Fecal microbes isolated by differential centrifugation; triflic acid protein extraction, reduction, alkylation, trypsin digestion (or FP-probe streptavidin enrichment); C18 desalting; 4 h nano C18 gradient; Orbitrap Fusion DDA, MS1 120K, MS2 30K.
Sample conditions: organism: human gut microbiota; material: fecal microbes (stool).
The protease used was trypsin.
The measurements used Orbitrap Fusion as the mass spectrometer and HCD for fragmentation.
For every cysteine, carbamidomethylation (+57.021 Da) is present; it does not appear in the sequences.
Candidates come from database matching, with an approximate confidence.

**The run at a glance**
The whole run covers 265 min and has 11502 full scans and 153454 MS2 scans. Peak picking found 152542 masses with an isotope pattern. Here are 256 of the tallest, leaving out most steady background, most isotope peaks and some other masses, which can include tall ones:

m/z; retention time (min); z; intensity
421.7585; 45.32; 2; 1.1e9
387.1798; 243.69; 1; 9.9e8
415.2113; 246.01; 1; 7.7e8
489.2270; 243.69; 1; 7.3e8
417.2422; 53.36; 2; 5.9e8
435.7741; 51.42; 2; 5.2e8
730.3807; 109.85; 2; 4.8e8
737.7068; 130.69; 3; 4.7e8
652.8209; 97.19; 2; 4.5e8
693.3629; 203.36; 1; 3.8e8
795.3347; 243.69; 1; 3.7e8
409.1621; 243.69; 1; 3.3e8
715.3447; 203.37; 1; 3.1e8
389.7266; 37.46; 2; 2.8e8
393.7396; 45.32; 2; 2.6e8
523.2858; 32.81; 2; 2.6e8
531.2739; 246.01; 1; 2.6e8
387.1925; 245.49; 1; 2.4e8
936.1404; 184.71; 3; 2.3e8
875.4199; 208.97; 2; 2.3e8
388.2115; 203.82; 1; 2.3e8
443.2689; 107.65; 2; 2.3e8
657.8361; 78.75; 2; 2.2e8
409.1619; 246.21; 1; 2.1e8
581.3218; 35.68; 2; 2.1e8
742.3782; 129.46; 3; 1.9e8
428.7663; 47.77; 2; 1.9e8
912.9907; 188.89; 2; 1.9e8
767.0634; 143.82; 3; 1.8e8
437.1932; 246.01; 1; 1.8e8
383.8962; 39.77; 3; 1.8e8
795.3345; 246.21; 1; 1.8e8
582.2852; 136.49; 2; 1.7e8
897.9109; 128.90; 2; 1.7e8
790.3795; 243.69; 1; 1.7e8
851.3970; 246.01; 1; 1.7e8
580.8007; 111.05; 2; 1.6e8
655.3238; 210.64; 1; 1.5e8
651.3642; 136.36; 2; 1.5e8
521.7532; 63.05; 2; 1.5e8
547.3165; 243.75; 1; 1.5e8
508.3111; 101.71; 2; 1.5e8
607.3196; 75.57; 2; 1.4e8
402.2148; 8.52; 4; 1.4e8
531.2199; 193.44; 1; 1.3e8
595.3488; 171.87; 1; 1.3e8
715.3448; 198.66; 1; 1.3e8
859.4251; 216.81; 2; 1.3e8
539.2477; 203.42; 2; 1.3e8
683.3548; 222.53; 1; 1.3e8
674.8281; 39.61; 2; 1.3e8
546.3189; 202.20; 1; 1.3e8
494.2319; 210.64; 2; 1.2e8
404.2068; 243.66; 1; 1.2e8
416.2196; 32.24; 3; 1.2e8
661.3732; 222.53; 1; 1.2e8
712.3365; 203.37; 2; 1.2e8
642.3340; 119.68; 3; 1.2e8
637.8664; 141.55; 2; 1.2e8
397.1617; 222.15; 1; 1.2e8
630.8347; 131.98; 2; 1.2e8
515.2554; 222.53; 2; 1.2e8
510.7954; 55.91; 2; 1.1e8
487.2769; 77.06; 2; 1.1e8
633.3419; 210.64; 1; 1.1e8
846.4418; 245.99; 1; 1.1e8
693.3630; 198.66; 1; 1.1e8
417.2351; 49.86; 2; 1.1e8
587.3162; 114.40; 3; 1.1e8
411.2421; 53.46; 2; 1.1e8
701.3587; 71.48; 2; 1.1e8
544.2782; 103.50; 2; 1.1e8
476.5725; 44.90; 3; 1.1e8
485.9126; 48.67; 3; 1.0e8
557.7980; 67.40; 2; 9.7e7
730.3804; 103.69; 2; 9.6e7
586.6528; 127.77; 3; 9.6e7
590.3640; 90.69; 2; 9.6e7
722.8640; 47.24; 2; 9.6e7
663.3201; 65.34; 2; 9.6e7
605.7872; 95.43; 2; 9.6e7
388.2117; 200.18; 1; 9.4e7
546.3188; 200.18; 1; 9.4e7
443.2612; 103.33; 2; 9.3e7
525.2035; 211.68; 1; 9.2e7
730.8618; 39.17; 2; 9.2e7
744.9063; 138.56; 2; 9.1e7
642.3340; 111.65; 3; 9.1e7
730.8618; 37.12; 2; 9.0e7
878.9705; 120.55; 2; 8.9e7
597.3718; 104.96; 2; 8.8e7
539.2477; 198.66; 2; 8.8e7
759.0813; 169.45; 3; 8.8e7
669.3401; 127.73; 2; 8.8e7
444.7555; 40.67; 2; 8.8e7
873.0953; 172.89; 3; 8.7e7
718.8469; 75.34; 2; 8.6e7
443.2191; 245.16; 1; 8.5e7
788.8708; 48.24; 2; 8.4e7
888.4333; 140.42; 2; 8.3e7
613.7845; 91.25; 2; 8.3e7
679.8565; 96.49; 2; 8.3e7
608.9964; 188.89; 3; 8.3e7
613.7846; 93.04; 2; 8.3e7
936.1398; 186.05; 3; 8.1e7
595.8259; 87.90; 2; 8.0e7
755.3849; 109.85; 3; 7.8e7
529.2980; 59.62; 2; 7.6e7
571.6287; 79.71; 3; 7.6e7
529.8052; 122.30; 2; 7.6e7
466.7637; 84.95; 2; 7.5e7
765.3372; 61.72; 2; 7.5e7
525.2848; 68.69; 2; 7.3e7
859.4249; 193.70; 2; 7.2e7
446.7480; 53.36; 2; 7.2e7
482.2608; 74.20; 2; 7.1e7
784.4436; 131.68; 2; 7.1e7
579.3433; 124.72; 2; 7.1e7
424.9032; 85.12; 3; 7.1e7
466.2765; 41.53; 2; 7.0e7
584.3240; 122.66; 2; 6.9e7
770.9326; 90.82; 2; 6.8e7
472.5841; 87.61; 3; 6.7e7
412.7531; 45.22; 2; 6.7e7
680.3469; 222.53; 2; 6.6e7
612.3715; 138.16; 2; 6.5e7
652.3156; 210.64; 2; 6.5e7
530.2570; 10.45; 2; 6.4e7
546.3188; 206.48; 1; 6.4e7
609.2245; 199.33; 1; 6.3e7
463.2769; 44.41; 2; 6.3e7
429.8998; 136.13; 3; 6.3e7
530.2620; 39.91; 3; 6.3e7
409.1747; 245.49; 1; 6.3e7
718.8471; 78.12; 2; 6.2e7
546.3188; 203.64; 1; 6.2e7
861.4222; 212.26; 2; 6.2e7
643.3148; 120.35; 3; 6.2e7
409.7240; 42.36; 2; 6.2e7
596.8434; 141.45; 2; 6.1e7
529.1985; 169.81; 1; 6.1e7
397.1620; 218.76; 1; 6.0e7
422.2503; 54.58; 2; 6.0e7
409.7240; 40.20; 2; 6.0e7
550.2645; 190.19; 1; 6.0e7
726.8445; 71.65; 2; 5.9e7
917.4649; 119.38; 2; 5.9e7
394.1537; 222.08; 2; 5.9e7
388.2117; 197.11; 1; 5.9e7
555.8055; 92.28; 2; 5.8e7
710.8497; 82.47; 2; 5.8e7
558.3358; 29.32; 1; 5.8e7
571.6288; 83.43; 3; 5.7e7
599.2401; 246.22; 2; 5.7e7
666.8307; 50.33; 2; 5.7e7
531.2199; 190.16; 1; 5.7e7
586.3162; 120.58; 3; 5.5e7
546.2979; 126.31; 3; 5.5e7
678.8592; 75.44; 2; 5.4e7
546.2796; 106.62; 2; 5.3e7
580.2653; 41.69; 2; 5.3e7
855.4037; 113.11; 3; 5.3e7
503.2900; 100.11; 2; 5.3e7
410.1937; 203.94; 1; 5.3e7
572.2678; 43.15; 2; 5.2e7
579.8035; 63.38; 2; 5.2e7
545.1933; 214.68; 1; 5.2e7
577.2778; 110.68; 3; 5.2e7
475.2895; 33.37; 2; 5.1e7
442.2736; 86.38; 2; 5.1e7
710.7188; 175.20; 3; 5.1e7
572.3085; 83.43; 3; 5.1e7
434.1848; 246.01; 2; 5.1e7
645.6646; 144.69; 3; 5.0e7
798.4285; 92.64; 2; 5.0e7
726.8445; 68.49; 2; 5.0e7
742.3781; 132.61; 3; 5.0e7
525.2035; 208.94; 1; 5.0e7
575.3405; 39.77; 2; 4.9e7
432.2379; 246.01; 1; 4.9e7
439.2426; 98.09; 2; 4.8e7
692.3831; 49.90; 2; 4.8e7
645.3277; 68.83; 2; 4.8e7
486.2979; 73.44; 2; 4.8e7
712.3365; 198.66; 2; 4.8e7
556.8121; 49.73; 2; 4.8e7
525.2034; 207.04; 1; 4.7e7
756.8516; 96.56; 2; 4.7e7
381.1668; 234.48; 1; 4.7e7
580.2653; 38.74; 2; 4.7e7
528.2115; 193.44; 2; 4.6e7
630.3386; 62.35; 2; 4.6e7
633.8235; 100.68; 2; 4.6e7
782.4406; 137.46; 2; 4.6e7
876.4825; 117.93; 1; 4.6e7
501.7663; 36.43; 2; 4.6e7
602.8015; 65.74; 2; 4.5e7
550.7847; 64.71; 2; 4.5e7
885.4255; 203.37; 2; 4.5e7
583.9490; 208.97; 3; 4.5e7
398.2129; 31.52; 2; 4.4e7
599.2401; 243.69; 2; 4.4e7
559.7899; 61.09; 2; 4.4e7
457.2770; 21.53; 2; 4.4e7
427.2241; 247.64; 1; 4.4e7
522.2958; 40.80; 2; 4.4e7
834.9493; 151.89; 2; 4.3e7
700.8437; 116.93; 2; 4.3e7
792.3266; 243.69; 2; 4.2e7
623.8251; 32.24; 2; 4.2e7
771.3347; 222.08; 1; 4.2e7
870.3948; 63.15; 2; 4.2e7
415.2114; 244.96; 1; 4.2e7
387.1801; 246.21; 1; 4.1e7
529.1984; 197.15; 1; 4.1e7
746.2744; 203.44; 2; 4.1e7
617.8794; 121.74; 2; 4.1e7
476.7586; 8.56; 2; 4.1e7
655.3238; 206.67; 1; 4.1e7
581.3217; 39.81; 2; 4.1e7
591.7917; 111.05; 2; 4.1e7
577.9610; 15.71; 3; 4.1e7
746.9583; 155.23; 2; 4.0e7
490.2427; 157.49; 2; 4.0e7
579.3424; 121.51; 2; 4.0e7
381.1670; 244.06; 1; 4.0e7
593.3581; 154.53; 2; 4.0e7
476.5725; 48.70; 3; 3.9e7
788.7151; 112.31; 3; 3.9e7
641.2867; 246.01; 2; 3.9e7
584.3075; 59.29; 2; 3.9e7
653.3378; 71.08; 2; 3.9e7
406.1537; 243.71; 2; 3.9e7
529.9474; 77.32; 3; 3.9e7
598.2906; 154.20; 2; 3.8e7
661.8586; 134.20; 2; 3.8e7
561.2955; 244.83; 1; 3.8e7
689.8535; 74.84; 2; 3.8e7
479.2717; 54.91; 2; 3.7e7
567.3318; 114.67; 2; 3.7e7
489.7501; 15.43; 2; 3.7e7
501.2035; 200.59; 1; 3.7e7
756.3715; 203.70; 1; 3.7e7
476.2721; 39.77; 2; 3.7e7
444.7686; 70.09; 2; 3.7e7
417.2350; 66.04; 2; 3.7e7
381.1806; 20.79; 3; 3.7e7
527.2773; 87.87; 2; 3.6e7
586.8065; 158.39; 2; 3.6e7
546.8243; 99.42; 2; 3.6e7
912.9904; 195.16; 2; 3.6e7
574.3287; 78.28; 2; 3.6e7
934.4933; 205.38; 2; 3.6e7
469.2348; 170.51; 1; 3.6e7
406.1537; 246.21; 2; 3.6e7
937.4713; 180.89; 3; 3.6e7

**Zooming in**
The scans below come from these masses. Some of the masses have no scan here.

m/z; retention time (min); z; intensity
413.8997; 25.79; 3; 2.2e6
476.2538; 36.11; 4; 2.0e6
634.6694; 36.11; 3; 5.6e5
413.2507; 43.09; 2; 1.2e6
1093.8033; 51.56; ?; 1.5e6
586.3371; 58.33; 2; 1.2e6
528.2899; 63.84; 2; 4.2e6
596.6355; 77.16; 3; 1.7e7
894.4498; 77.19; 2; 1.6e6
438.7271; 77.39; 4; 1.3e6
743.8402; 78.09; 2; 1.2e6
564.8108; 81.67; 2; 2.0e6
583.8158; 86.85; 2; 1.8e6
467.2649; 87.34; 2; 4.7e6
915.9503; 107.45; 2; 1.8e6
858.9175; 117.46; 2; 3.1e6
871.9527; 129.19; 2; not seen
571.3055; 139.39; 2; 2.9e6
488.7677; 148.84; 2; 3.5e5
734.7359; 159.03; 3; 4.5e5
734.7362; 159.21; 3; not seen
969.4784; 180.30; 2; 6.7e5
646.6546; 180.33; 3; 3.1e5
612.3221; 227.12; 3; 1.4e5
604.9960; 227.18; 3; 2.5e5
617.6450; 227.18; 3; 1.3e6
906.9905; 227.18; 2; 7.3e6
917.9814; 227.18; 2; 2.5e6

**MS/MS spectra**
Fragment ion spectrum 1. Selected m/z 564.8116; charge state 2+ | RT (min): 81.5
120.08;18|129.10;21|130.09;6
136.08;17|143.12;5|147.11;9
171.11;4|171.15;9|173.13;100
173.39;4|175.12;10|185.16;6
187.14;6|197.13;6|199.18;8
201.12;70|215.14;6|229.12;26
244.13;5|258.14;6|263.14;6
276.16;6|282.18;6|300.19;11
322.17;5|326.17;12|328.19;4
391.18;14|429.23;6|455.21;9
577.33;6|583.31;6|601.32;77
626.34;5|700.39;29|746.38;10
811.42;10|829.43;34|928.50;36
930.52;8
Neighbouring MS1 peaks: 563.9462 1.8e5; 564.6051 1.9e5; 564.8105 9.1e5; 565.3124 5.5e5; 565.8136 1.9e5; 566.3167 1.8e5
Peak annotations: 147.11 (y1); 276.16 (y2); 391.18 (y3); 601.32 (y5); 700.39 (y6); 829.43 (y7); 928.50 (y8); 201.12 (b2); 300.19 (b3); 429.23 (b4); 129.10 (y1-18); 130.09 (y1-17); 258.14 (y2-18); 583.31 (y5-18); 811.42 (y7-18); 282.18 (b3-18); 173.13 (a2); 197.13 (int VP); 229.12 (int VE); 326.17 (int EVP); 328.19 (int VEV); 455.21 (int PIDE)
Peptide call: SLVEVPIDEK - almost certain, 99%

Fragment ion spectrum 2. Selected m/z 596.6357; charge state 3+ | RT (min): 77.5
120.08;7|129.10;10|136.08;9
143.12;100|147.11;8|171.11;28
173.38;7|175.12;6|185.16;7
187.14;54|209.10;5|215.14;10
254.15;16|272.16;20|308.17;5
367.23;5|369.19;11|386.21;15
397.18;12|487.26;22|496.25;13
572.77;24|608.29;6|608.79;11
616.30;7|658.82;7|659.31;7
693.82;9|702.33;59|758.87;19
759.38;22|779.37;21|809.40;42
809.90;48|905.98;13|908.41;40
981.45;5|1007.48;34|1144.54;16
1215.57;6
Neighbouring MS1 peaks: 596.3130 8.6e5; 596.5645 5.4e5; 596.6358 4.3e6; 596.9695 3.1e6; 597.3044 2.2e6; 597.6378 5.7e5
Peak annotations: 175.12 (y1); 386.21 (y3); 487.26 (y4); 616.30 (y5); 779.37 (y6); 908.41 (y7); 1007.48 (y8); 1144.54 (y9); 572.77 (y9^2+); 1215.57 (y10); 608.29 (y10^2+); 658.82 (y11^2+); 702.33 (y12^2+); 758.87 (y13^2+); 809.40 (y14^2+); 171.11 (b2); 272.16 (b3); 369.19 (y3-17); 254.15 (b3-18); 367.23 (b4-18); 143.12 (a2); 187.14 (int IT-28); 209.10 (int AH); 215.14 (int IT); 308.17 (int AHV); 397.18 (int STAH); 136.08 (imm Y); 659.31 (y11^2+ iso1); 759.38 (y13^2+ iso1); 809.90 (y14^2+ iso1)
Peptide call: GITISTAHVEYETPNR - almost certain, 99%

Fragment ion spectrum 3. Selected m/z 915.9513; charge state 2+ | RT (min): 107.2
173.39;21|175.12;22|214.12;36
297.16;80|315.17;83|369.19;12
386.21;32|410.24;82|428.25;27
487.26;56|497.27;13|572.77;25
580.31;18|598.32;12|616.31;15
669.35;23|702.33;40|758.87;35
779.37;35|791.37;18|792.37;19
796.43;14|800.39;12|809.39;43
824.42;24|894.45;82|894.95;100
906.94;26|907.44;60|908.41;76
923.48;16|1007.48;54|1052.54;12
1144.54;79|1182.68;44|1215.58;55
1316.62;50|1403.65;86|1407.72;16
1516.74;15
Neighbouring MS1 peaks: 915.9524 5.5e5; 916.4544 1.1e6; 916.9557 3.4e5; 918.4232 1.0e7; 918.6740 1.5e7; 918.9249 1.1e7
Relative to scan 2, the neutral mass is about 43.00 Da heavier. Shared peaks include that scan's y7, y8, y9, y9^2+, y10, y12^2+, y13^2+ and y14^2+. Moved by the same mass: that scan's b2 to 214.12, b3 to 315.17.
Peak annotations: 175.12 (y1); 386.21 (y3); 487.26 (y4); 616.31 (y5); 779.37 (y6); 908.41 (y7); 1007.48 (y8); 1144.54 (y9); 572.77 (y9^2+); 1215.58 (y10); 1316.62 (y11); 1403.65 (y12); 702.33 (y12^2+); 1516.74 (y13); 758.87 (y13^2+); 809.39 (y14^2+); 214.12 (b2); 315.17 (b3); 428.25 (b4); 824.42 (b8); 923.48 (b9); 1052.54 (b10); 369.19 (y3-17); 800.39 (y14-18^2+); 297.16 (b3-18); 410.24 (b4-18); 497.27 (b5-18); 598.32 (b6-18); 669.35 (b7-18); 796.43 (a8); 906.94 (parent-18^2+); 907.44 (parent-17^2+)
Peptide call: [+43.0058]-GITISTAHVEYETPNR - highly likely, 85%; anything else - less likely, 15%

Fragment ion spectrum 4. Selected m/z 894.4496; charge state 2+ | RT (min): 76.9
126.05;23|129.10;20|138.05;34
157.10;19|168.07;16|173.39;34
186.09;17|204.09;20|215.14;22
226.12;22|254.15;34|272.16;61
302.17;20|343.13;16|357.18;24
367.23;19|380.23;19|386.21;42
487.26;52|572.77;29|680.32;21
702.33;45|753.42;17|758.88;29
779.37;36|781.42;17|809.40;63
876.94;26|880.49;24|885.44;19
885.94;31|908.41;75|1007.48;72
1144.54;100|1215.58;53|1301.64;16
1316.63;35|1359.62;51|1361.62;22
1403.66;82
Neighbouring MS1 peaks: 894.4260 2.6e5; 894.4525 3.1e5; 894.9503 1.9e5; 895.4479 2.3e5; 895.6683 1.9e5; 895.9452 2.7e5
The same neutral mass as scan 2, in a different charge state. The peaks in common include scan 2's y7, y8, y9, y9^2+, y10, y12^2+, y13^2+ and y14^2+.
Peak annotations: 386.21 (y3); 487.26 (y4); 779.37 (y6); 908.41 (y7); 1007.48 (y8); 1144.54 (y9); 572.77 (y9^2+); 1215.58 (y10); 1316.63 (y11); 1403.66 (y12); 702.33 (y12^2+); 758.88 (y13^2+); 809.40 (y14^2+); 272.16 (b3); 781.42 (b8); 880.49 (b9); 1301.64 (b12); 254.15 (b3-18); 367.23 (b4-18); 753.42 (a8); 885.44 (parent-18^2+); 885.94 (parent-17^2+); 215.14 (int IT); 302.17 (int TIS)
Peptide call: GITISTAHVEYETPNR - almost certain, 99%

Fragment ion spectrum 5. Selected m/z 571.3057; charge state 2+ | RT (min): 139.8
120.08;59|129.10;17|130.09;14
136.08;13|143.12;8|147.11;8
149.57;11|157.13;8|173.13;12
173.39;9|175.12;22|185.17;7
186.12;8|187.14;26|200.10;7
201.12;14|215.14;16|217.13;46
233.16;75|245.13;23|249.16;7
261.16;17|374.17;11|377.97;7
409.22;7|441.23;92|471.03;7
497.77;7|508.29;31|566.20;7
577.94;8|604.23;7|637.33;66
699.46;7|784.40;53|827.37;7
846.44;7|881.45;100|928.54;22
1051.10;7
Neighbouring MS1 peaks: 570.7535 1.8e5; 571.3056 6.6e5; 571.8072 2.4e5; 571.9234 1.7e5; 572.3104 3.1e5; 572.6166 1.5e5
Peak annotations: 175.12 (y1); 409.22 (y3); 508.29 (y4); 637.33 (y5); 784.40 (y6); 881.45 (y7); 441.23 (y7^2+); 497.77 (y8^2+); 261.16 (b2); 233.16 (a2); 217.13 (int PF-28); 245.13 (int PF); 374.17 (int PFE); 120.08 (imm F); 136.08 (imm Y)
Peptide call: FLPFEVYAR - almost certain, 99%

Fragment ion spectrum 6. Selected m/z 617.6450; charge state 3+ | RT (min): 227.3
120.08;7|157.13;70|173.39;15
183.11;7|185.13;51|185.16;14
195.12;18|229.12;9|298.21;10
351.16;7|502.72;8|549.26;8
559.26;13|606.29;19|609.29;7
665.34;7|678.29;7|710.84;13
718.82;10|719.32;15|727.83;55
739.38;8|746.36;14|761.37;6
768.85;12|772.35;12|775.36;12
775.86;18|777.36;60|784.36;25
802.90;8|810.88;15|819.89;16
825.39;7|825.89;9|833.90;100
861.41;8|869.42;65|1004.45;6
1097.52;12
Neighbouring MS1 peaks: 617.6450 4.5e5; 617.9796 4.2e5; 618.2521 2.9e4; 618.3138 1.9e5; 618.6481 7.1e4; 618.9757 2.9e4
Peak annotations: 1097.52 (y9); 185.13 (b2); 298.21 (b3); 229.12 (y2-18); 157.13 (a2); 120.08 (imm F)
Peptide call: LALVNENPLDVLFQEV with a calcium ion in place of two protons (+37.947 Da); the site is not settled - about even, 40%; anything else - about even, 60%

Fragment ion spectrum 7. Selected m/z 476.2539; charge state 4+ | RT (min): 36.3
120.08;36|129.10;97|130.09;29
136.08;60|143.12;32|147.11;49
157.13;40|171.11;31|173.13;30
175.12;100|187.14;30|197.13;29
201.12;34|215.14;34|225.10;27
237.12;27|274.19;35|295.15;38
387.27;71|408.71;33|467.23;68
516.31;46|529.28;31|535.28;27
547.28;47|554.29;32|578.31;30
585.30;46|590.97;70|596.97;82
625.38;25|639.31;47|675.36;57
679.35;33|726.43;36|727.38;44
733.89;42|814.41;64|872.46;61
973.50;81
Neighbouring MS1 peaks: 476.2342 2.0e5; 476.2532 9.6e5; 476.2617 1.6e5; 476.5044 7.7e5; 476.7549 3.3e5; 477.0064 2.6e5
Peak annotations: 175.12 (y1); 274.19 (y2); 387.27 (y3); 516.31 (y4); 872.46 (y7); 973.50 (y8); 733.89 (y13^2+); 535.28 (y14^3+); 554.29 (y15^3+); 596.97 (y17^3+); 171.11 (b2); 679.35 (b8); 143.12 (a2)
Peptide call: LGAGHTAAIHTNNQELVR - almost certain, 99%

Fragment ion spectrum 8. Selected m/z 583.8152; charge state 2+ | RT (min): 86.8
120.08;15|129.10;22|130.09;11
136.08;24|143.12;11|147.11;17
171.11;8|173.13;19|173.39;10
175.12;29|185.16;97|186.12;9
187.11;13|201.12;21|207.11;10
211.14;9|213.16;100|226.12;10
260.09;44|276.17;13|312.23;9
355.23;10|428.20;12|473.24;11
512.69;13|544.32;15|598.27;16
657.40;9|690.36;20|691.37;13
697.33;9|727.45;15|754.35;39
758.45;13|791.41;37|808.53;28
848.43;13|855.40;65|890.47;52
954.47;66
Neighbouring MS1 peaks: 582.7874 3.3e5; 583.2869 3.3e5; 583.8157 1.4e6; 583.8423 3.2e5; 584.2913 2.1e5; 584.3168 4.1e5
Peak annotations: -
Peptide call: no peptide assigned

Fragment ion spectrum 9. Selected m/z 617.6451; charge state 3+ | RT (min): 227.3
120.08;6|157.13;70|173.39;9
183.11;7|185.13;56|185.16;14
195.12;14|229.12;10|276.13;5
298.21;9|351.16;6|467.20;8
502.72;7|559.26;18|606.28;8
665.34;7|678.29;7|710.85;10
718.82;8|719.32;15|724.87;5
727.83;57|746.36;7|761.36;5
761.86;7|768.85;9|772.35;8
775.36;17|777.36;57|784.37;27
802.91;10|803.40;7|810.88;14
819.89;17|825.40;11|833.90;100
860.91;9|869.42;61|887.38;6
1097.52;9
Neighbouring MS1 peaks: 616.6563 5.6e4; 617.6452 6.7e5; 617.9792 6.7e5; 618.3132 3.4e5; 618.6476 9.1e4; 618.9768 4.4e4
Peak annotations: 887.38 (y7); 1097.52 (y9); 185.13 (b2); 298.21 (b3); 229.12 (y2-18); 157.13 (a2); 120.08 (imm F)
Peptide call: LALVNENPLDVLFQEV, carrying a calcium ion in place of two protons (+37.947 Da) at an undetermined site - about even, 40%; anything else - about even, 60%

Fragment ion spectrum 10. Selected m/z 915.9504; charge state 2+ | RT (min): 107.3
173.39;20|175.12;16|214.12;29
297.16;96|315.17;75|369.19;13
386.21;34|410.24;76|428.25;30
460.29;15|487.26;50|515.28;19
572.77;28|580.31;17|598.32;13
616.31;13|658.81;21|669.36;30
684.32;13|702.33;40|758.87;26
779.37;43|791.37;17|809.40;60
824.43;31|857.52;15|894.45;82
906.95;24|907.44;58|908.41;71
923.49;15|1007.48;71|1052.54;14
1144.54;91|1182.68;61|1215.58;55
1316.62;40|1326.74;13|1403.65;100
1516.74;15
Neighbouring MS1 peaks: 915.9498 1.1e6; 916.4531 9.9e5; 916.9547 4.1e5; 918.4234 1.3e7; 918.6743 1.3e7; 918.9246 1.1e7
The same precursor as scan 3 and at about the same time. The peaks in common include that scan's y9, y9^2+, y11, y12, y12^2+, y13, y13^2+ and y14^2+.
Peak annotations: 175.12 (y1); 386.21 (y3); 487.26 (y4); 616.31 (y5); 779.37 (y6); 908.41 (y7); 1007.48 (y8); 1144.54 (y9); 572.77 (y9^2+); 1316.62 (y11); 658.81 (y11^2+); 1403.65 (y12); 702.33 (y12^2+); 1516.74 (y13); 758.87 (y13^2+); 809.40 (y14^2+); 214.12 (b2); 315.17 (b3); 428.25 (b4); 515.28 (b5); 824.43 (b8); 923.49 (b9); 1052.54 (b10); 369.19 (y3-17); 297.16 (b3-18); 410.24 (b4-18); 598.32 (b6-18); 669.36 (b7-18); 906.95 (parent-18^2+); 907.44 (parent-17^2+)
Peptide call: [+43.0058]-GITISTAHVEYETPNR - highly likely, 85%; anything else - less likely, 15%

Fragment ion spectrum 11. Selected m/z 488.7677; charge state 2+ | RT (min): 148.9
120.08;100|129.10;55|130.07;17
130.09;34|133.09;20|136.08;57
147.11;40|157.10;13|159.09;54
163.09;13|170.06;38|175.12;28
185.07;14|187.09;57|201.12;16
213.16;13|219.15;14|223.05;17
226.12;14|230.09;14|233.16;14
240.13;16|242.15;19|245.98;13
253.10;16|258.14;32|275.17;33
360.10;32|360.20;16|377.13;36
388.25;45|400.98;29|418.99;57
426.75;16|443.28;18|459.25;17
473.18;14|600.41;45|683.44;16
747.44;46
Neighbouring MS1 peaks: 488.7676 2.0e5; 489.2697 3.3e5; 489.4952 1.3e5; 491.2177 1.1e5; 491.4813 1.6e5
Peak annotations: 147.11 (y1); 275.17 (y2); 388.25 (y3); 600.41 (y5); 747.44 (y6); 230.09 (b1); 377.13 (b2); 129.10 (y1-18); 130.09 (y1-17); 258.14 (y2-17); 683.44 (y6-64); 360.20 (int M[+15.9949]LV); 159.09 (imm W)
Peptide call: [+43.0058]-WM[+15.9949]LVIQK - more likely than not, 75%; anything else - less likely, 25%

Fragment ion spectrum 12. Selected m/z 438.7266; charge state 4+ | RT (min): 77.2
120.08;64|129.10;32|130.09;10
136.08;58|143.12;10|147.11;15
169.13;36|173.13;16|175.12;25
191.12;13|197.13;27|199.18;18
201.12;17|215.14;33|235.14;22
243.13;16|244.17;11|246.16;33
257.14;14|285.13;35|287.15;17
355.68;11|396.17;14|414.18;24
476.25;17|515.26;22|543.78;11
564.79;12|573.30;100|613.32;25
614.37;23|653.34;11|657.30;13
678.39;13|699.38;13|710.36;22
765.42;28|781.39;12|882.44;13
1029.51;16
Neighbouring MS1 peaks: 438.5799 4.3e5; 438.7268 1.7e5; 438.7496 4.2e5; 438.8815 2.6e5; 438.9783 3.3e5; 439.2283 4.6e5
Peak annotations: 175.12 (y1); 246.16 (y2); 476.25 (y4); 573.30 (y5); 287.15 (y5^2+); 710.36 (y6); 355.68 (y6^2+); 781.39 (y7); 882.44 (y8); 1029.51 (y9); 515.26 (y9^2+); 564.79 (y10^2+); 613.32 (y11^2+); 243.13 (b2); 215.14 (a2); 169.13 (int PV-28); 197.13 (int PV); 257.14 (int FH-28); 285.13 (int FH); 396.17 (int EFH-18); 414.18 (int EFH); 653.34 (int PVFTAH); 120.08 (imm F)
Peptide call: LEFHPVFTAHPTEAR - almost certain, 99%

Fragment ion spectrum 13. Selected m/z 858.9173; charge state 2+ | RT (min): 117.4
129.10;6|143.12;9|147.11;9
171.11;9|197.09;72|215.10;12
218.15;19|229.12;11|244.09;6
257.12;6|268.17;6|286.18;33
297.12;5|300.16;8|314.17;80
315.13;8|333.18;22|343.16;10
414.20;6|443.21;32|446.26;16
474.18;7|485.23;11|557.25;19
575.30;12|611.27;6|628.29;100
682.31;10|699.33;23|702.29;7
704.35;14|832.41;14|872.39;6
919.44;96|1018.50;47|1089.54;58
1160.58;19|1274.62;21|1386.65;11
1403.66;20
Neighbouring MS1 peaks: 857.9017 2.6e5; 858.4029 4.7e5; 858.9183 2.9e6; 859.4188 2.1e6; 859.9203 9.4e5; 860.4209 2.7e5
Peak annotations: 147.11 (y1); 218.15 (y2); 333.18 (y3); 446.26 (y4); 575.30 (y5); 704.35 (y6); 832.41 (y7); 919.44 (y8); 1018.50 (y9); 1089.54 (y10); 1160.58 (y11); 1274.62 (y12); 1403.66 (y13); 215.10 (b2); 314.17 (b3); 443.21 (b4); 557.25 (b5); 628.29 (b6); 699.33 (b7); 129.10 (y1-18); 1386.65 (y13-17); 197.09 (b2-18); 611.27 (b6-17); 682.31 (b7-17); 286.18 (a3); 143.12 (int AV-28); 171.11 (int AV); 229.12 (int VE); 244.09 (int EN); 257.12 (int NAA); 297.12 (int ENA-18); 300.16 (int AVE); 315.13 (int ENA); 343.16 (int VEN); 414.20 (int AVEN); 474.18 (int SQEE)
Peptide call: [+42.0106]-TAVENAAVSQEELDAK - almost certain, 99%

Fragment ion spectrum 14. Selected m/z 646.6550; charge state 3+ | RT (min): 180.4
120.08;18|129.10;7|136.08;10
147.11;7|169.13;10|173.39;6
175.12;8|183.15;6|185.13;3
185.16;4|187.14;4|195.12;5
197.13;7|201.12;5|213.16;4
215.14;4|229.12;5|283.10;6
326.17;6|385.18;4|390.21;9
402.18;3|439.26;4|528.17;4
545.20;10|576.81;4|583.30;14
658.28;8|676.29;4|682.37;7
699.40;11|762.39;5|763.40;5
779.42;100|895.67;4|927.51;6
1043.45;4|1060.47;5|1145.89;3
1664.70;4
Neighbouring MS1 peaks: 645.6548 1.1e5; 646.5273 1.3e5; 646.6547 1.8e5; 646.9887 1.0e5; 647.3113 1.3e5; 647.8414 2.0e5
Peak annotations: 175.12 (y1); 583.30 (y4); 682.37 (y5); 779.42 (y6); 390.21 (y6^2+); 676.29 (b6); 1060.47 (b10); 762.39 (y6-17); 283.10 (b3-18); 545.20 (b5-18); 658.28 (b6-18); 1043.45 (b10-17); 169.13 (int VP-28); 185.16 (int LV-28); 197.13 (int VP); 201.12 (int DL-28); 213.16 (int LV); 229.12 (int DL); 385.18 (int VGNN); 120.08 (imm F)
Peptide call: EGNFDLVGNNVPVFFNR - highly likely, 90%

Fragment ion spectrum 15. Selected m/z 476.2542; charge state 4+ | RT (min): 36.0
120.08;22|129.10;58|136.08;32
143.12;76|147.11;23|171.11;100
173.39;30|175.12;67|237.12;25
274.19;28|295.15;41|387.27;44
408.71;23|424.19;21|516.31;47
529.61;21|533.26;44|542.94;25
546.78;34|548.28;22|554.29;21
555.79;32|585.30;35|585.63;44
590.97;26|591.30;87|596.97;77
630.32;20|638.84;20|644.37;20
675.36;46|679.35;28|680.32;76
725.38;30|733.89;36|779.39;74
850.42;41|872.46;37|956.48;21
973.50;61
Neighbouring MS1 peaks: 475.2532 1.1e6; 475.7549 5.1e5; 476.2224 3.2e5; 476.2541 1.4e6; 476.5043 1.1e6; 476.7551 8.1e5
The same precursor as scan 7 and at about the same time. Shared peaks include scan 7's y2, y3, y4, y7, y8, y13^2+, y15^3+ and y17^3+.
Peak annotations: 175.12 (y1); 274.19 (y2); 387.27 (y3); 516.31 (y4); 644.37 (y5); 872.46 (y7); 973.50 (y8); 555.79 (y9^2+); 733.89 (y13^2+); 554.29 (y15^3+); 596.97 (y17^3+); 171.11 (b2); 679.35 (b8); 956.48 (y8-17); 546.78 (y9-18^2+); 638.84 (y11-18^2+); 725.38 (y13-17^2+); 143.12 (a2)
Peptide call: LGAGHTAAIHTNNQELVR - almost certain, 99%

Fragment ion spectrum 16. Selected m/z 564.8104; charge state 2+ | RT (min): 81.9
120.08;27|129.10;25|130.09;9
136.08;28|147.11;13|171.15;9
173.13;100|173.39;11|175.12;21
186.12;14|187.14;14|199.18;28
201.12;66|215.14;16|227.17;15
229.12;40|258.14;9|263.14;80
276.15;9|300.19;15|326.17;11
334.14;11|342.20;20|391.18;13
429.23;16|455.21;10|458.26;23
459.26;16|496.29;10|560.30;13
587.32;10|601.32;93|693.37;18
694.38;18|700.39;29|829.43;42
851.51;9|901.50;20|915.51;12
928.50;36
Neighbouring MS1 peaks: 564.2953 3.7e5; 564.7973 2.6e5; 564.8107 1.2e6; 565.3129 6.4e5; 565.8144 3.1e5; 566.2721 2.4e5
The same precursor as scan 1 and at about the same time. Recurring here: scan 1's b4, y1, y2, y3, y5, y6, y7 and y8.
Peak annotations: 147.11 (y1); 276.15 (y2); 391.18 (y3); 601.32 (y5); 700.39 (y6); 829.43 (y7); 928.50 (y8); 201.12 (b2); 300.19 (b3); 429.23 (b4); 129.10 (y1-18); 130.09 (y1-17); 258.14 (y2-18); 173.13 (a2); 229.12 (int VE); 326.17 (int EVP); 455.21 (int PIDE)
Peptide call: SLVEVPIDEK - almost certain, 99%
Looks chimeric with: LIDIITPSQK/2 at m/z 564.34, with 227.17 (b2); 342.20 (b3); 459.26 (y4); 560.30 (y5); 901.50 (y8)

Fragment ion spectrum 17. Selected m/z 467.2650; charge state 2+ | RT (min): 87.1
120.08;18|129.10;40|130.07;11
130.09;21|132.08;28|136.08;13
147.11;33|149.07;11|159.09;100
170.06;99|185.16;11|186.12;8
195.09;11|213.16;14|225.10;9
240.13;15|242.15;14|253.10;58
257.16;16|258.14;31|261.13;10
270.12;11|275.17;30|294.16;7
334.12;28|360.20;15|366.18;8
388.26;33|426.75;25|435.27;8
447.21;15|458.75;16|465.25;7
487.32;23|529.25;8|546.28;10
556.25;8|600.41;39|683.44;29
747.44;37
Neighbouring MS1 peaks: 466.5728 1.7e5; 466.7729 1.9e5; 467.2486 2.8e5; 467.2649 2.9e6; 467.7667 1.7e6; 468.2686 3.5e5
Peak annotations: 147.11 (y1); 275.17 (y2); 388.26 (y3); 487.32 (y4); 600.41 (y5); 747.44 (y6); 334.12 (b2); 447.21 (b3); 546.28 (b4); 129.10 (y1-18); 130.09 (y1-17); 257.16 (y2-18); 258.14 (y2-17); 683.44 (y6-64); 270.12 (b2-64); 435.27 (parent-64^2+); 458.75 (parent-17^2+); 185.16 (int LV-28); 213.16 (int LV); 242.15 (int IQ); 261.13 (int M[+15.9949]L); 360.20 (int M[+15.9949]LV); 159.09 (imm W)
Peptide call: WM[+15.9949]LVIQK - almost certain, 99%

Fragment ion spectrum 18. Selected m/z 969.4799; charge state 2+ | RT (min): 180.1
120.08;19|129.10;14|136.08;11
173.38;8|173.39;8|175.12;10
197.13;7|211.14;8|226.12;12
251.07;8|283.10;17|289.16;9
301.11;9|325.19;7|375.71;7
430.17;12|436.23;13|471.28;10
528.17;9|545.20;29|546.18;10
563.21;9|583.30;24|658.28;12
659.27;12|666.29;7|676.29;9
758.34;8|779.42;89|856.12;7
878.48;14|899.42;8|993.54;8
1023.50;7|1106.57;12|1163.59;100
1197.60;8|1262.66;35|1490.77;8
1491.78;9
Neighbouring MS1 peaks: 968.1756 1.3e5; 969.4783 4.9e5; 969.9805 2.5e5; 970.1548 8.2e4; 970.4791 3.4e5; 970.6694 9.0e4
Same neutral mass as scan 14, at another charge and at about the same time. The peaks in common include that scan's b6, y1, y4 and y6.
Peak annotations: 175.12 (y1); 289.16 (y2); 436.23 (y3); 583.30 (y4); 779.42 (y6); 878.48 (y7); 1106.57 (y9); 1163.59 (y10); 1262.66 (y11); 1490.77 (y13); 301.11 (b3); 563.21 (b5); 676.29 (b6); 283.10 (b3-18); 430.17 (b4-18); 545.20 (b5-18); 546.18 (b5-17); 658.28 (b6-18); 659.27 (b6-17); 758.34 (b7-17); 197.13 (int VP); 120.08 (imm F); 1491.78 (y13 iso1)
Peptide call: EGNFDLVGNNVPVFFNR - almost certain, 99%

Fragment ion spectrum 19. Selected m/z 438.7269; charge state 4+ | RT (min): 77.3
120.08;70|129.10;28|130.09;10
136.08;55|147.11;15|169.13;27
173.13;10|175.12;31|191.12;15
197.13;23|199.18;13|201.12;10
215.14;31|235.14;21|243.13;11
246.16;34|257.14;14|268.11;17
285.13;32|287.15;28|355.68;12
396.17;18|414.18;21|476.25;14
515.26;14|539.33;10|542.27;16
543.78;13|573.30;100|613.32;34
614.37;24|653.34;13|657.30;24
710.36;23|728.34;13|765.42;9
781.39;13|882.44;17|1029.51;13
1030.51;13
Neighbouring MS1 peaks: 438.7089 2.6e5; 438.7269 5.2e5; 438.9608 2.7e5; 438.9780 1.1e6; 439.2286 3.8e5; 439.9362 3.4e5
Same precursor as scan 12 and at about the same time. The peaks in common include scan 12's y5^2+, y6, y6^2+, y7, y8, y9, y9^2+ and y11^2+.
Peak annotations: 175.12 (y1); 246.16 (y2); 476.25 (y4); 573.30 (y5); 287.15 (y5^2+); 710.36 (y6); 355.68 (y6^2+); 781.39 (y7); 882.44 (y8); 1029.51 (y9); 515.26 (y9^2+); 613.32 (y11^2+); 243.13 (b2); 215.14 (a2); 169.13 (int PV-28); 197.13 (int PV); 257.14 (int FH-28); 285.13 (int FH); 396.17 (int EFH-18); 414.18 (int EFH); 653.34 (int PVFTAH); 120.08 (imm F); 1030.51 (y9 iso1)
Peptide call: LEFHPVFTAHPTEAR - almost certain, 99%

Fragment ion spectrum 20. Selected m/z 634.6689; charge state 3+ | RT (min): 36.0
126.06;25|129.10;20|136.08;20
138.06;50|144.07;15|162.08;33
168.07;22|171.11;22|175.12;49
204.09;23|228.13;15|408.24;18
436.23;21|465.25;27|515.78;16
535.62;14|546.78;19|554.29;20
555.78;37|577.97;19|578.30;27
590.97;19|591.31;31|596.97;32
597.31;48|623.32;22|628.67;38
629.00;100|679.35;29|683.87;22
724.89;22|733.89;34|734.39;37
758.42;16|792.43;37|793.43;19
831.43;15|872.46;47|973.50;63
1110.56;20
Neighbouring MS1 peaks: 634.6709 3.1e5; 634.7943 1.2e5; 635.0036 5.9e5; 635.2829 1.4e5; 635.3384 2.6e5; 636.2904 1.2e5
The same neutral mass as scan 7, at another charge and at about the same time. The peaks in common include scan 7's b2, b8, y1, y7, y8, y13^2+, y15^3+ and y17^3+.
Peak annotations: 175.12 (y1); 758.42 (y6); 872.46 (y7); 973.50 (y8); 1110.56 (y9); 555.78 (y9^2+); 733.89 (y13^2+); 554.29 (y15^3+); 577.97 (y16^3+); 596.97 (y17^3+); 171.11 (b2); 436.23 (b5); 679.35 (b8); 792.43 (b9); 465.25 (b10^2+); 515.78 (b11^2+); 546.78 (y9-18^2+); 724.89 (y13-18^2+); 408.24 (a5); 628.67 (parent-18^3+); 629.00 (parent-17^3+); 578.30 (y16^3+ iso1); 597.31 (y17^3+ iso1); 734.39 (y13^2+ iso1)
Peptide call: LGAGHTAAIHTNNQELVR - highly likely, 90%

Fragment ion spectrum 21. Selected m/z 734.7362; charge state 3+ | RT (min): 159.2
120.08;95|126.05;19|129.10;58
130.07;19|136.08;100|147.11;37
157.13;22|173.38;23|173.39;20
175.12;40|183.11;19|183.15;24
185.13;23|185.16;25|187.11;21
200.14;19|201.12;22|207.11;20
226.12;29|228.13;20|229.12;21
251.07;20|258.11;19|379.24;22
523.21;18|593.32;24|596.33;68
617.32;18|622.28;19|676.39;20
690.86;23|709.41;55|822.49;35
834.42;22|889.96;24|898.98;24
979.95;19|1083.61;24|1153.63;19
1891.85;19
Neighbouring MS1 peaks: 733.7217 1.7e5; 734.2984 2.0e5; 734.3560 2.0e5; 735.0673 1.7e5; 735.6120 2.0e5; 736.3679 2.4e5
Peak annotations: 175.12 (y1); 596.33 (y5); 709.41 (y6); 822.49 (y7); 1083.61 (y9); 593.32 (b5); 617.32 (b12^2+); 690.86 (b13^2+); 889.96 (y16-17^2+); 834.42 (b8-18); 185.16 (a2); 120.08 (imm F)
Peptide call: LVGHWGTTPGLNFLIGHINR - highly likely, 90%

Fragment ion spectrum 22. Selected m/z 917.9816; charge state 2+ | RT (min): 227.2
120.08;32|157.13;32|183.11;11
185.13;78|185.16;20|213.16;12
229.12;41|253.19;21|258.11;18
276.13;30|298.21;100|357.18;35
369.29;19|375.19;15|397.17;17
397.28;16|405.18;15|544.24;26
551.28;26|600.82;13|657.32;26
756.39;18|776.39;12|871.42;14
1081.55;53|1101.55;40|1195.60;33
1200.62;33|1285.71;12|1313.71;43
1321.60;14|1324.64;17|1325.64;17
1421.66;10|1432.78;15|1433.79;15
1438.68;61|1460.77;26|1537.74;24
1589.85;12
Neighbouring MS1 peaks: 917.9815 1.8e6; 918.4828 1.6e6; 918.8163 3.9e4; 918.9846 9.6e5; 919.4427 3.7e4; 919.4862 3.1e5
Peak annotations: 375.19 (y3); 871.42 (y7); 1081.55 (y9); 1195.60 (y10); 1324.64 (y11); 1438.68 (y12); 1537.74 (y13); 185.13 (b2); 298.21 (b3); 397.28 (b4); 1101.55 (b10); 1200.62 (b11); 1313.71 (b12); 1460.77 (b13); 229.12 (y2-18); 357.18 (y3-18); 1421.66 (y12-17); 157.13 (a2); 369.29 (a4); 1285.71 (a12); 1432.78 (a13); 185.16 (int LV-28); 213.16 (int LV); 258.11 (int QE); 276.13 (int FQ); 405.18 (int FQE); 120.08 (imm F); 1325.64 (y11 iso1); 1433.79 (a13 iso1)
Peptide call: LALVNENPLDVLFQEV with a sodium ion in place of a proton (+21.982 Da); the site is not settled - highly likely, 90%

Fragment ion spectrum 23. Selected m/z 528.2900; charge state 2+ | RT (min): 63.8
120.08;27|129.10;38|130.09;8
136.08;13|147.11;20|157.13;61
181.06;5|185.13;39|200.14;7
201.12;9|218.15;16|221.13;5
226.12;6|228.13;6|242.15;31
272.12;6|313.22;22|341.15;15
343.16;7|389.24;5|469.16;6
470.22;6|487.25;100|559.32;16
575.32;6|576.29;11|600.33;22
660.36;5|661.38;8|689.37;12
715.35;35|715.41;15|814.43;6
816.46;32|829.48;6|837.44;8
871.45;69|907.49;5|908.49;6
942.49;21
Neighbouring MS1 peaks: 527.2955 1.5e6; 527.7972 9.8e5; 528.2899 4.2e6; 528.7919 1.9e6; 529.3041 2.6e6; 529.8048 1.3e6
Peak annotations: 147.11 (y1); 487.25 (y4); 600.33 (y5); 814.43 (y7); 871.45 (y8); 942.49 (y9); 185.13 (b2); 242.15 (b3); 129.10 (y1-18); 130.09 (y1-17); 470.22 (y4-17); 157.13 (a2); 228.13 (int AGV); 272.12 (int GVD); 341.15 (int PNE); 343.16 (int AGVD)
Peptide call: LAGVDIPNEK - almost certain, 99%

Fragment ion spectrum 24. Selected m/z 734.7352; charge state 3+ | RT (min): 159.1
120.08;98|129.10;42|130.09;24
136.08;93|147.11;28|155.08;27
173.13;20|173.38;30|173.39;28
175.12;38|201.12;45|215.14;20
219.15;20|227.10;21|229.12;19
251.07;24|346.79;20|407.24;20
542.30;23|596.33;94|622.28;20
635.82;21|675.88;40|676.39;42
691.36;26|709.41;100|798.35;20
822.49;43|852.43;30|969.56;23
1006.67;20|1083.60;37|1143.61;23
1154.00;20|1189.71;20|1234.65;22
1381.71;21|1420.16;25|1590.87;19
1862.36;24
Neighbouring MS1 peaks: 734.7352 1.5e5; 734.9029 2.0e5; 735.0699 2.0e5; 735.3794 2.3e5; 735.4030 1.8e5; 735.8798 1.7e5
The same precursor as scan 21 and at about the same time. Recurring here: that scan's y1, y5, y6, y7 and y9.
Peak annotations: 175.12 (y1); 596.33 (y5); 709.41 (y6); 822.49 (y7); 969.56 (y8); 1083.60 (y9); 542.30 (y9^2+); 675.88 (y12^2+); 407.24 (b4); 852.43 (b8); 155.08 (int PG); 120.08 (imm F); 676.39 (y12^2+ iso1)
Peptide call: LVGHWGTTPGLNFLIGHINR - highly likely, 90%

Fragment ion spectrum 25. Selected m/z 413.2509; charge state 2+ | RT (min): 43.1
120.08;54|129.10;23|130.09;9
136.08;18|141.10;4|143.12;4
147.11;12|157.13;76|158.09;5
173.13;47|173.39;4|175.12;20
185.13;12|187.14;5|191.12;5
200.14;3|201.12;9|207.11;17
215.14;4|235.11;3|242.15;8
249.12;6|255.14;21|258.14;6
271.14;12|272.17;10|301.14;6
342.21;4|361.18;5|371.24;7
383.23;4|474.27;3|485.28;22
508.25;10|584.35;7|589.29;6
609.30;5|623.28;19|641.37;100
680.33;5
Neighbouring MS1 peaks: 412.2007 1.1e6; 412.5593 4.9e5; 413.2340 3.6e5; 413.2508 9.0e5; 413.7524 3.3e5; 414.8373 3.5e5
Peak annotations: 175.12 (y1); 272.17 (y2); 371.24 (y3); 485.28 (y4); 584.35 (y5); 641.37 (y6); 185.13 (b2); 242.15 (b3); 158.09 (y1-17); 255.14 (y2-17); 157.13 (a2); 271.14 (int GVN)
Peptide call: AIGVNVPR - almost certain, 99%

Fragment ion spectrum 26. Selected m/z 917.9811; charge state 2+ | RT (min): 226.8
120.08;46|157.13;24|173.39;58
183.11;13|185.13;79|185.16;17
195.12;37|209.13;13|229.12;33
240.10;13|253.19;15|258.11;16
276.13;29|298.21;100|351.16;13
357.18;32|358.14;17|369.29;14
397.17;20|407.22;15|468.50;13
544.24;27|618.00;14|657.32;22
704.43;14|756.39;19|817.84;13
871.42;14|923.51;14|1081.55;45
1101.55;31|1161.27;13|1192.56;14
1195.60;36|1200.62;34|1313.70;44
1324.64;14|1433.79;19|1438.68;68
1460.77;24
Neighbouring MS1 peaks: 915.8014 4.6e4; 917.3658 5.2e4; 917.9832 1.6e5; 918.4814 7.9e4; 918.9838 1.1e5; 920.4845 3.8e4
The same precursor as scan 22 and at about the same time. A modification may sit on another residue here, which would move the fragments between the two sites. The peaks in common include that scan's b2, b3, y7, y9, y10, y11 and y12.
Peak annotations: 397.17 (y3); 544.24 (y4); 657.32 (y5); 756.39 (y6); 871.42 (y7); 1081.55 (y9); 1195.60 (y10); 1324.64 (y11); 1438.68 (y12); 185.13 (b2); 298.21 (b3); 157.13 (a2); 229.12 (int LD); 276.13 (int FQ); 358.14 (int NEN); 120.08 (imm F)
Peptide call: LALVNENPLDVLFQEV, carrying a sodium ion in place of a proton (+21.982 Da) at an undetermined site - highly likely, 90%

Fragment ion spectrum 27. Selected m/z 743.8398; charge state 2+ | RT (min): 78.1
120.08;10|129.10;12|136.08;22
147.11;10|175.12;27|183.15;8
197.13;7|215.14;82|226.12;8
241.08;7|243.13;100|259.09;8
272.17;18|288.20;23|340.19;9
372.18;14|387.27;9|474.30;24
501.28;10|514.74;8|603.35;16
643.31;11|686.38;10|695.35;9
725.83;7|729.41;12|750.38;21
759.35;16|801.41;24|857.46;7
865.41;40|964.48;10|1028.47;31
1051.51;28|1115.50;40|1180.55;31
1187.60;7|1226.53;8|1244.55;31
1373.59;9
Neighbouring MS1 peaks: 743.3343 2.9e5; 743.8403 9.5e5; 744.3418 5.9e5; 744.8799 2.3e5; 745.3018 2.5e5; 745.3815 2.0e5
Peak annotations: 175.12 (y1); 288.20 (y2); 387.27 (y3); 474.30 (y4); 603.35 (y5); 750.38 (y6); 865.41 (y7); 1028.47 (y8); 514.74 (y8^2+); 1115.50 (y9); 1244.55 (y10); 1373.59 (y11); 243.13 (b2); 372.18 (b3); 686.38 (y6-64); 801.41 (y7-64); 964.48 (y8-64); 1051.51 (y9-64); 1180.55 (y10-64); 1226.53 (y10-18); 215.14 (a2); 241.08 (int EE-18); 259.09 (int EE); 136.08 (imm Y)
Peptide call: LEESYDM[+15.9949]ESVLR - almost certain, 99%

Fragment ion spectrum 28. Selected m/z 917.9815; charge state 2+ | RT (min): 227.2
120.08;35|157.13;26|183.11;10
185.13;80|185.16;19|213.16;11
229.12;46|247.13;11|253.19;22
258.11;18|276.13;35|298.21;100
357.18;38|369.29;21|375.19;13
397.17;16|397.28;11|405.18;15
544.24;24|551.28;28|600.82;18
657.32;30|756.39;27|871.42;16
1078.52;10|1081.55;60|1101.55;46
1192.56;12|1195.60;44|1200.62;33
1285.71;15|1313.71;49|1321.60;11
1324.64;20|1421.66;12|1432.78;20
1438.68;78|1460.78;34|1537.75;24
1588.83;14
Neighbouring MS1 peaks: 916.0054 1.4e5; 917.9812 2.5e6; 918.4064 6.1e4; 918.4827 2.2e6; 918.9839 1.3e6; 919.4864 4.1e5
The same precursor as scan 22 and at about the same time. The peaks in common include scan 22's b13, y3, y7, y9, y10, y11, y12 and y13.
Peak annotations: 247.13 (y2); 375.19 (y3); 871.42 (y7); 1081.55 (y9); 1195.60 (y10); 1324.64 (y11); 1438.68 (y12); 1537.75 (y13); 185.13 (b2); 298.21 (b3); 397.28 (b4); 1101.55 (b10); 1200.62 (b11); 1313.71 (b12); 1460.78 (b13); 1588.83 (b14); 229.12 (y2-18); 357.18 (y3-18); 1421.66 (y12-17); 157.13 (a2); 369.29 (a4); 1285.71 (a12); 1432.78 (a13); 185.16 (int LV-28); 213.16 (int LV); 258.11 (int QE); 276.13 (int FQ); 405.18 (int FQE); 120.08 (imm F)
Peptide call: LALVNENPLDVLFQEV, carrying a sodium ion in place of a proton (+21.982 Da) at an undetermined site - highly likely, 90%

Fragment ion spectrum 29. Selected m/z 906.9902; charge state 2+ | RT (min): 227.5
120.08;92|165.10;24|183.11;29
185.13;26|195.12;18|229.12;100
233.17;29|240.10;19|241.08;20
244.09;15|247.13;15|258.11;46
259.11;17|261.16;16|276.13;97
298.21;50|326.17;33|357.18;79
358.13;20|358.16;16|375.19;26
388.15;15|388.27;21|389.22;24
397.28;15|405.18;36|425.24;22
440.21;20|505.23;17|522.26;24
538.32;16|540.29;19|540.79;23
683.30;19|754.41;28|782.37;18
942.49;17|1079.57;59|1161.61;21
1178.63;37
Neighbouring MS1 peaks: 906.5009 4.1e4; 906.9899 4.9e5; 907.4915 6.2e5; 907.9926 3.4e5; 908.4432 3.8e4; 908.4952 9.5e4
Compared with scan 26, the neutral mass is about 21.98 Da lighter. The peaks in common include scan 26's b2 and b3. Moved by the same mass: that scan's y3 to 375.19, y4 to 522.26.
Peak annotations: 247.13 (y2); 375.19 (y3); 522.26 (y4); 185.13 (b2); 298.21 (b3); 397.28 (b4); 754.41 (b7); 1079.57 (b10); 1178.63 (b11); 229.12 (y2-18); 357.18 (y3-18); 358.16 (y3-17); 505.23 (y4-17); 1161.61 (b11-17); 233.17 (int LF-28); 240.10 (int QE-18); 244.09 (int NE); 258.11 (int QE); 261.16 (int LF); 276.13 (int FQ); 326.17 (int PLD); 358.13 (int NEN); 389.22 (int LFQ); 405.18 (int FQE); 425.24 (int PLDV); 440.21 (int NPLD); 538.32 (int PLDVL); 120.08 (imm F)
Peptide call: LALVNENPLDVLFQEV - almost certain, 99%

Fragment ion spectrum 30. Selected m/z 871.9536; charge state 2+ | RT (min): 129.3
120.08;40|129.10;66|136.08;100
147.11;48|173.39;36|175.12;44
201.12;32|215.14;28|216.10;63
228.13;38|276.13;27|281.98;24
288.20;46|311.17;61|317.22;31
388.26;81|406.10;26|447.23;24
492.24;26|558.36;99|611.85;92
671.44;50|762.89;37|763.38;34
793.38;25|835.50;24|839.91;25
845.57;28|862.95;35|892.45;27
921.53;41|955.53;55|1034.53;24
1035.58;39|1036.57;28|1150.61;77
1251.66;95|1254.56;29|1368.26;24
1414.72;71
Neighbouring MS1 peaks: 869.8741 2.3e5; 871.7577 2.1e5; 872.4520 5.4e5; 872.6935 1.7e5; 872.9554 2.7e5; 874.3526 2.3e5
Peak annotations: 147.11 (y1); 317.22 (y3); 388.26 (y4); 558.36 (y6); 671.44 (y7); 921.53 (y9); 1035.58 (y10); 1150.61 (y11); 1251.66 (y12); 1414.72 (y13); 201.12 (b2); 492.24 (b4); 129.10 (y1-18); 762.89 (y14-18^2+); 763.38 (y14-17^2+); 311.17 (b3-18); 862.95 (parent-18^2+); 216.10 (int SQ); 136.08 (imm Y)
Peptide call: ISQYTDNSYIGIAGLK - almost certain, 99%

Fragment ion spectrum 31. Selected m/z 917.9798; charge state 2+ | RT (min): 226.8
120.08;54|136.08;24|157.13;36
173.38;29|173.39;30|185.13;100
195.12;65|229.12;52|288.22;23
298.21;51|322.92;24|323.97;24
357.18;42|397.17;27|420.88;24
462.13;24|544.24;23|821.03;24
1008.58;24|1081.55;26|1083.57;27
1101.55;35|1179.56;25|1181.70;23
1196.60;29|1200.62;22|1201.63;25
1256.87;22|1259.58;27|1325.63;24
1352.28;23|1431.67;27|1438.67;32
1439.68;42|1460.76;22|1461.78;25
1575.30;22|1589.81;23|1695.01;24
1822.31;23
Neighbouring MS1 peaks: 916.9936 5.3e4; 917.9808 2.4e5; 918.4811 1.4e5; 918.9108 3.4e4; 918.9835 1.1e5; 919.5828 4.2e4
Peak annotations: 397.17 (y3); 544.24 (y4); 1081.55 (y9); 1438.67 (y12); 185.13 (b2); 298.21 (b3); 157.13 (a2); 120.08 (imm F); 1439.68 (y12 iso1)
Peptide call: LALVNENPLDVLFQEV and a sodium ion in place of a proton (+21.982 Da), position not fixed by the fragments - about even, 40%; anything else - about even, 60%

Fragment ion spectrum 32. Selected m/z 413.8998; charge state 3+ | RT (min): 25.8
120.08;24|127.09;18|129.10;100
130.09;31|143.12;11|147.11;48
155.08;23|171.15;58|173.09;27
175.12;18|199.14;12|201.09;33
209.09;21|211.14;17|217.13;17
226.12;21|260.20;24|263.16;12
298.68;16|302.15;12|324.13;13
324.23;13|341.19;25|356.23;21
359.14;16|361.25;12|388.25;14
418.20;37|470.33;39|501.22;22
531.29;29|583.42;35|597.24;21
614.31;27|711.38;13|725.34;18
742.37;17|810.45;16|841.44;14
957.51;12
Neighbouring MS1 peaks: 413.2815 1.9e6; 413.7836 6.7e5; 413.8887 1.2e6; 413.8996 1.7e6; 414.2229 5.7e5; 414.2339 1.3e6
Peak annotations: 147.11 (y1); 388.25 (y3); 263.16 (y4^2+); 298.68 (y5^2+); 711.38 (y6); 810.45 (y7); 957.51 (y8); 129.10 (y1-18); 130.09 (y1-17); 418.20 (b8-17^2+); 302.15 (int GPF); 324.13 (int DAH); 120.08 (imm F)
Peptide call: KGPFVDAHLQK - almost certain, 98%

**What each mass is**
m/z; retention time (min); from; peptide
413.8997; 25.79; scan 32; KGPFVDAHLQK
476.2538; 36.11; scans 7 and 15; LGAGHTAAIHTNNQELVR
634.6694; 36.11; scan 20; LGAGHTAAIHTNNQELVR
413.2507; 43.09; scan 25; AIGVNVPR
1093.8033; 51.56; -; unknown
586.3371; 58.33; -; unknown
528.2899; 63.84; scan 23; LAGVDIPNEK
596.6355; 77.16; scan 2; GITISTAHVEYETPNR
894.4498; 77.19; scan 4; GITISTAHVEYETPNR
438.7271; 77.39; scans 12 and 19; LEFHPVFTAHPTEAR
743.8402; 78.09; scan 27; LEESYDM[+15.9949]ESVLR
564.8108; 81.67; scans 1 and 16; SLVEVPIDEK
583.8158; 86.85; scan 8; unknown
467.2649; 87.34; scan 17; WM[+15.9949]LVIQK
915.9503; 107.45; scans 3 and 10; [+43.0058]-GITISTAHVEYETPNR
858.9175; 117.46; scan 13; [+42.0106]-TAVENAAVSQEELDAK
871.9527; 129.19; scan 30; ISQYTDNSYIGIAGLK
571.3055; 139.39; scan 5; FLPFEVYAR
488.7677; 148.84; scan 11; [+43.0058]-WM[+15.9949]LVIQK (uncertain)
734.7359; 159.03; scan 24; LVGHWGTTPGLNFLIGHINR
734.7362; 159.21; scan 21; LVGHWGTTPGLNFLIGHINR
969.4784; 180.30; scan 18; EGNFDLVGNNVPVFFNR
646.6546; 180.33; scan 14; EGNFDLVGNNVPVFFNR
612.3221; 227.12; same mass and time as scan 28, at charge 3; LALVNENPLDVLFQEV with a sodium ion in place of a proton (+21.982 Da) (unlocalised)
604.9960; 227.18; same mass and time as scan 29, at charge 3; LALVNENPLDVLFQEV
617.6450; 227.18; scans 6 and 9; LALVNENPLDVLFQEV plus a calcium ion in place of two protons (+37.947 Da), site not determined (only a guess)
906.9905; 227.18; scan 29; LALVNENPLDVLFQEV
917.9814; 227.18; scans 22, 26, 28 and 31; LALVNENPLDVLFQEV and a sodium ion in place of a proton (+21.982 Da), position not fixed by the fragments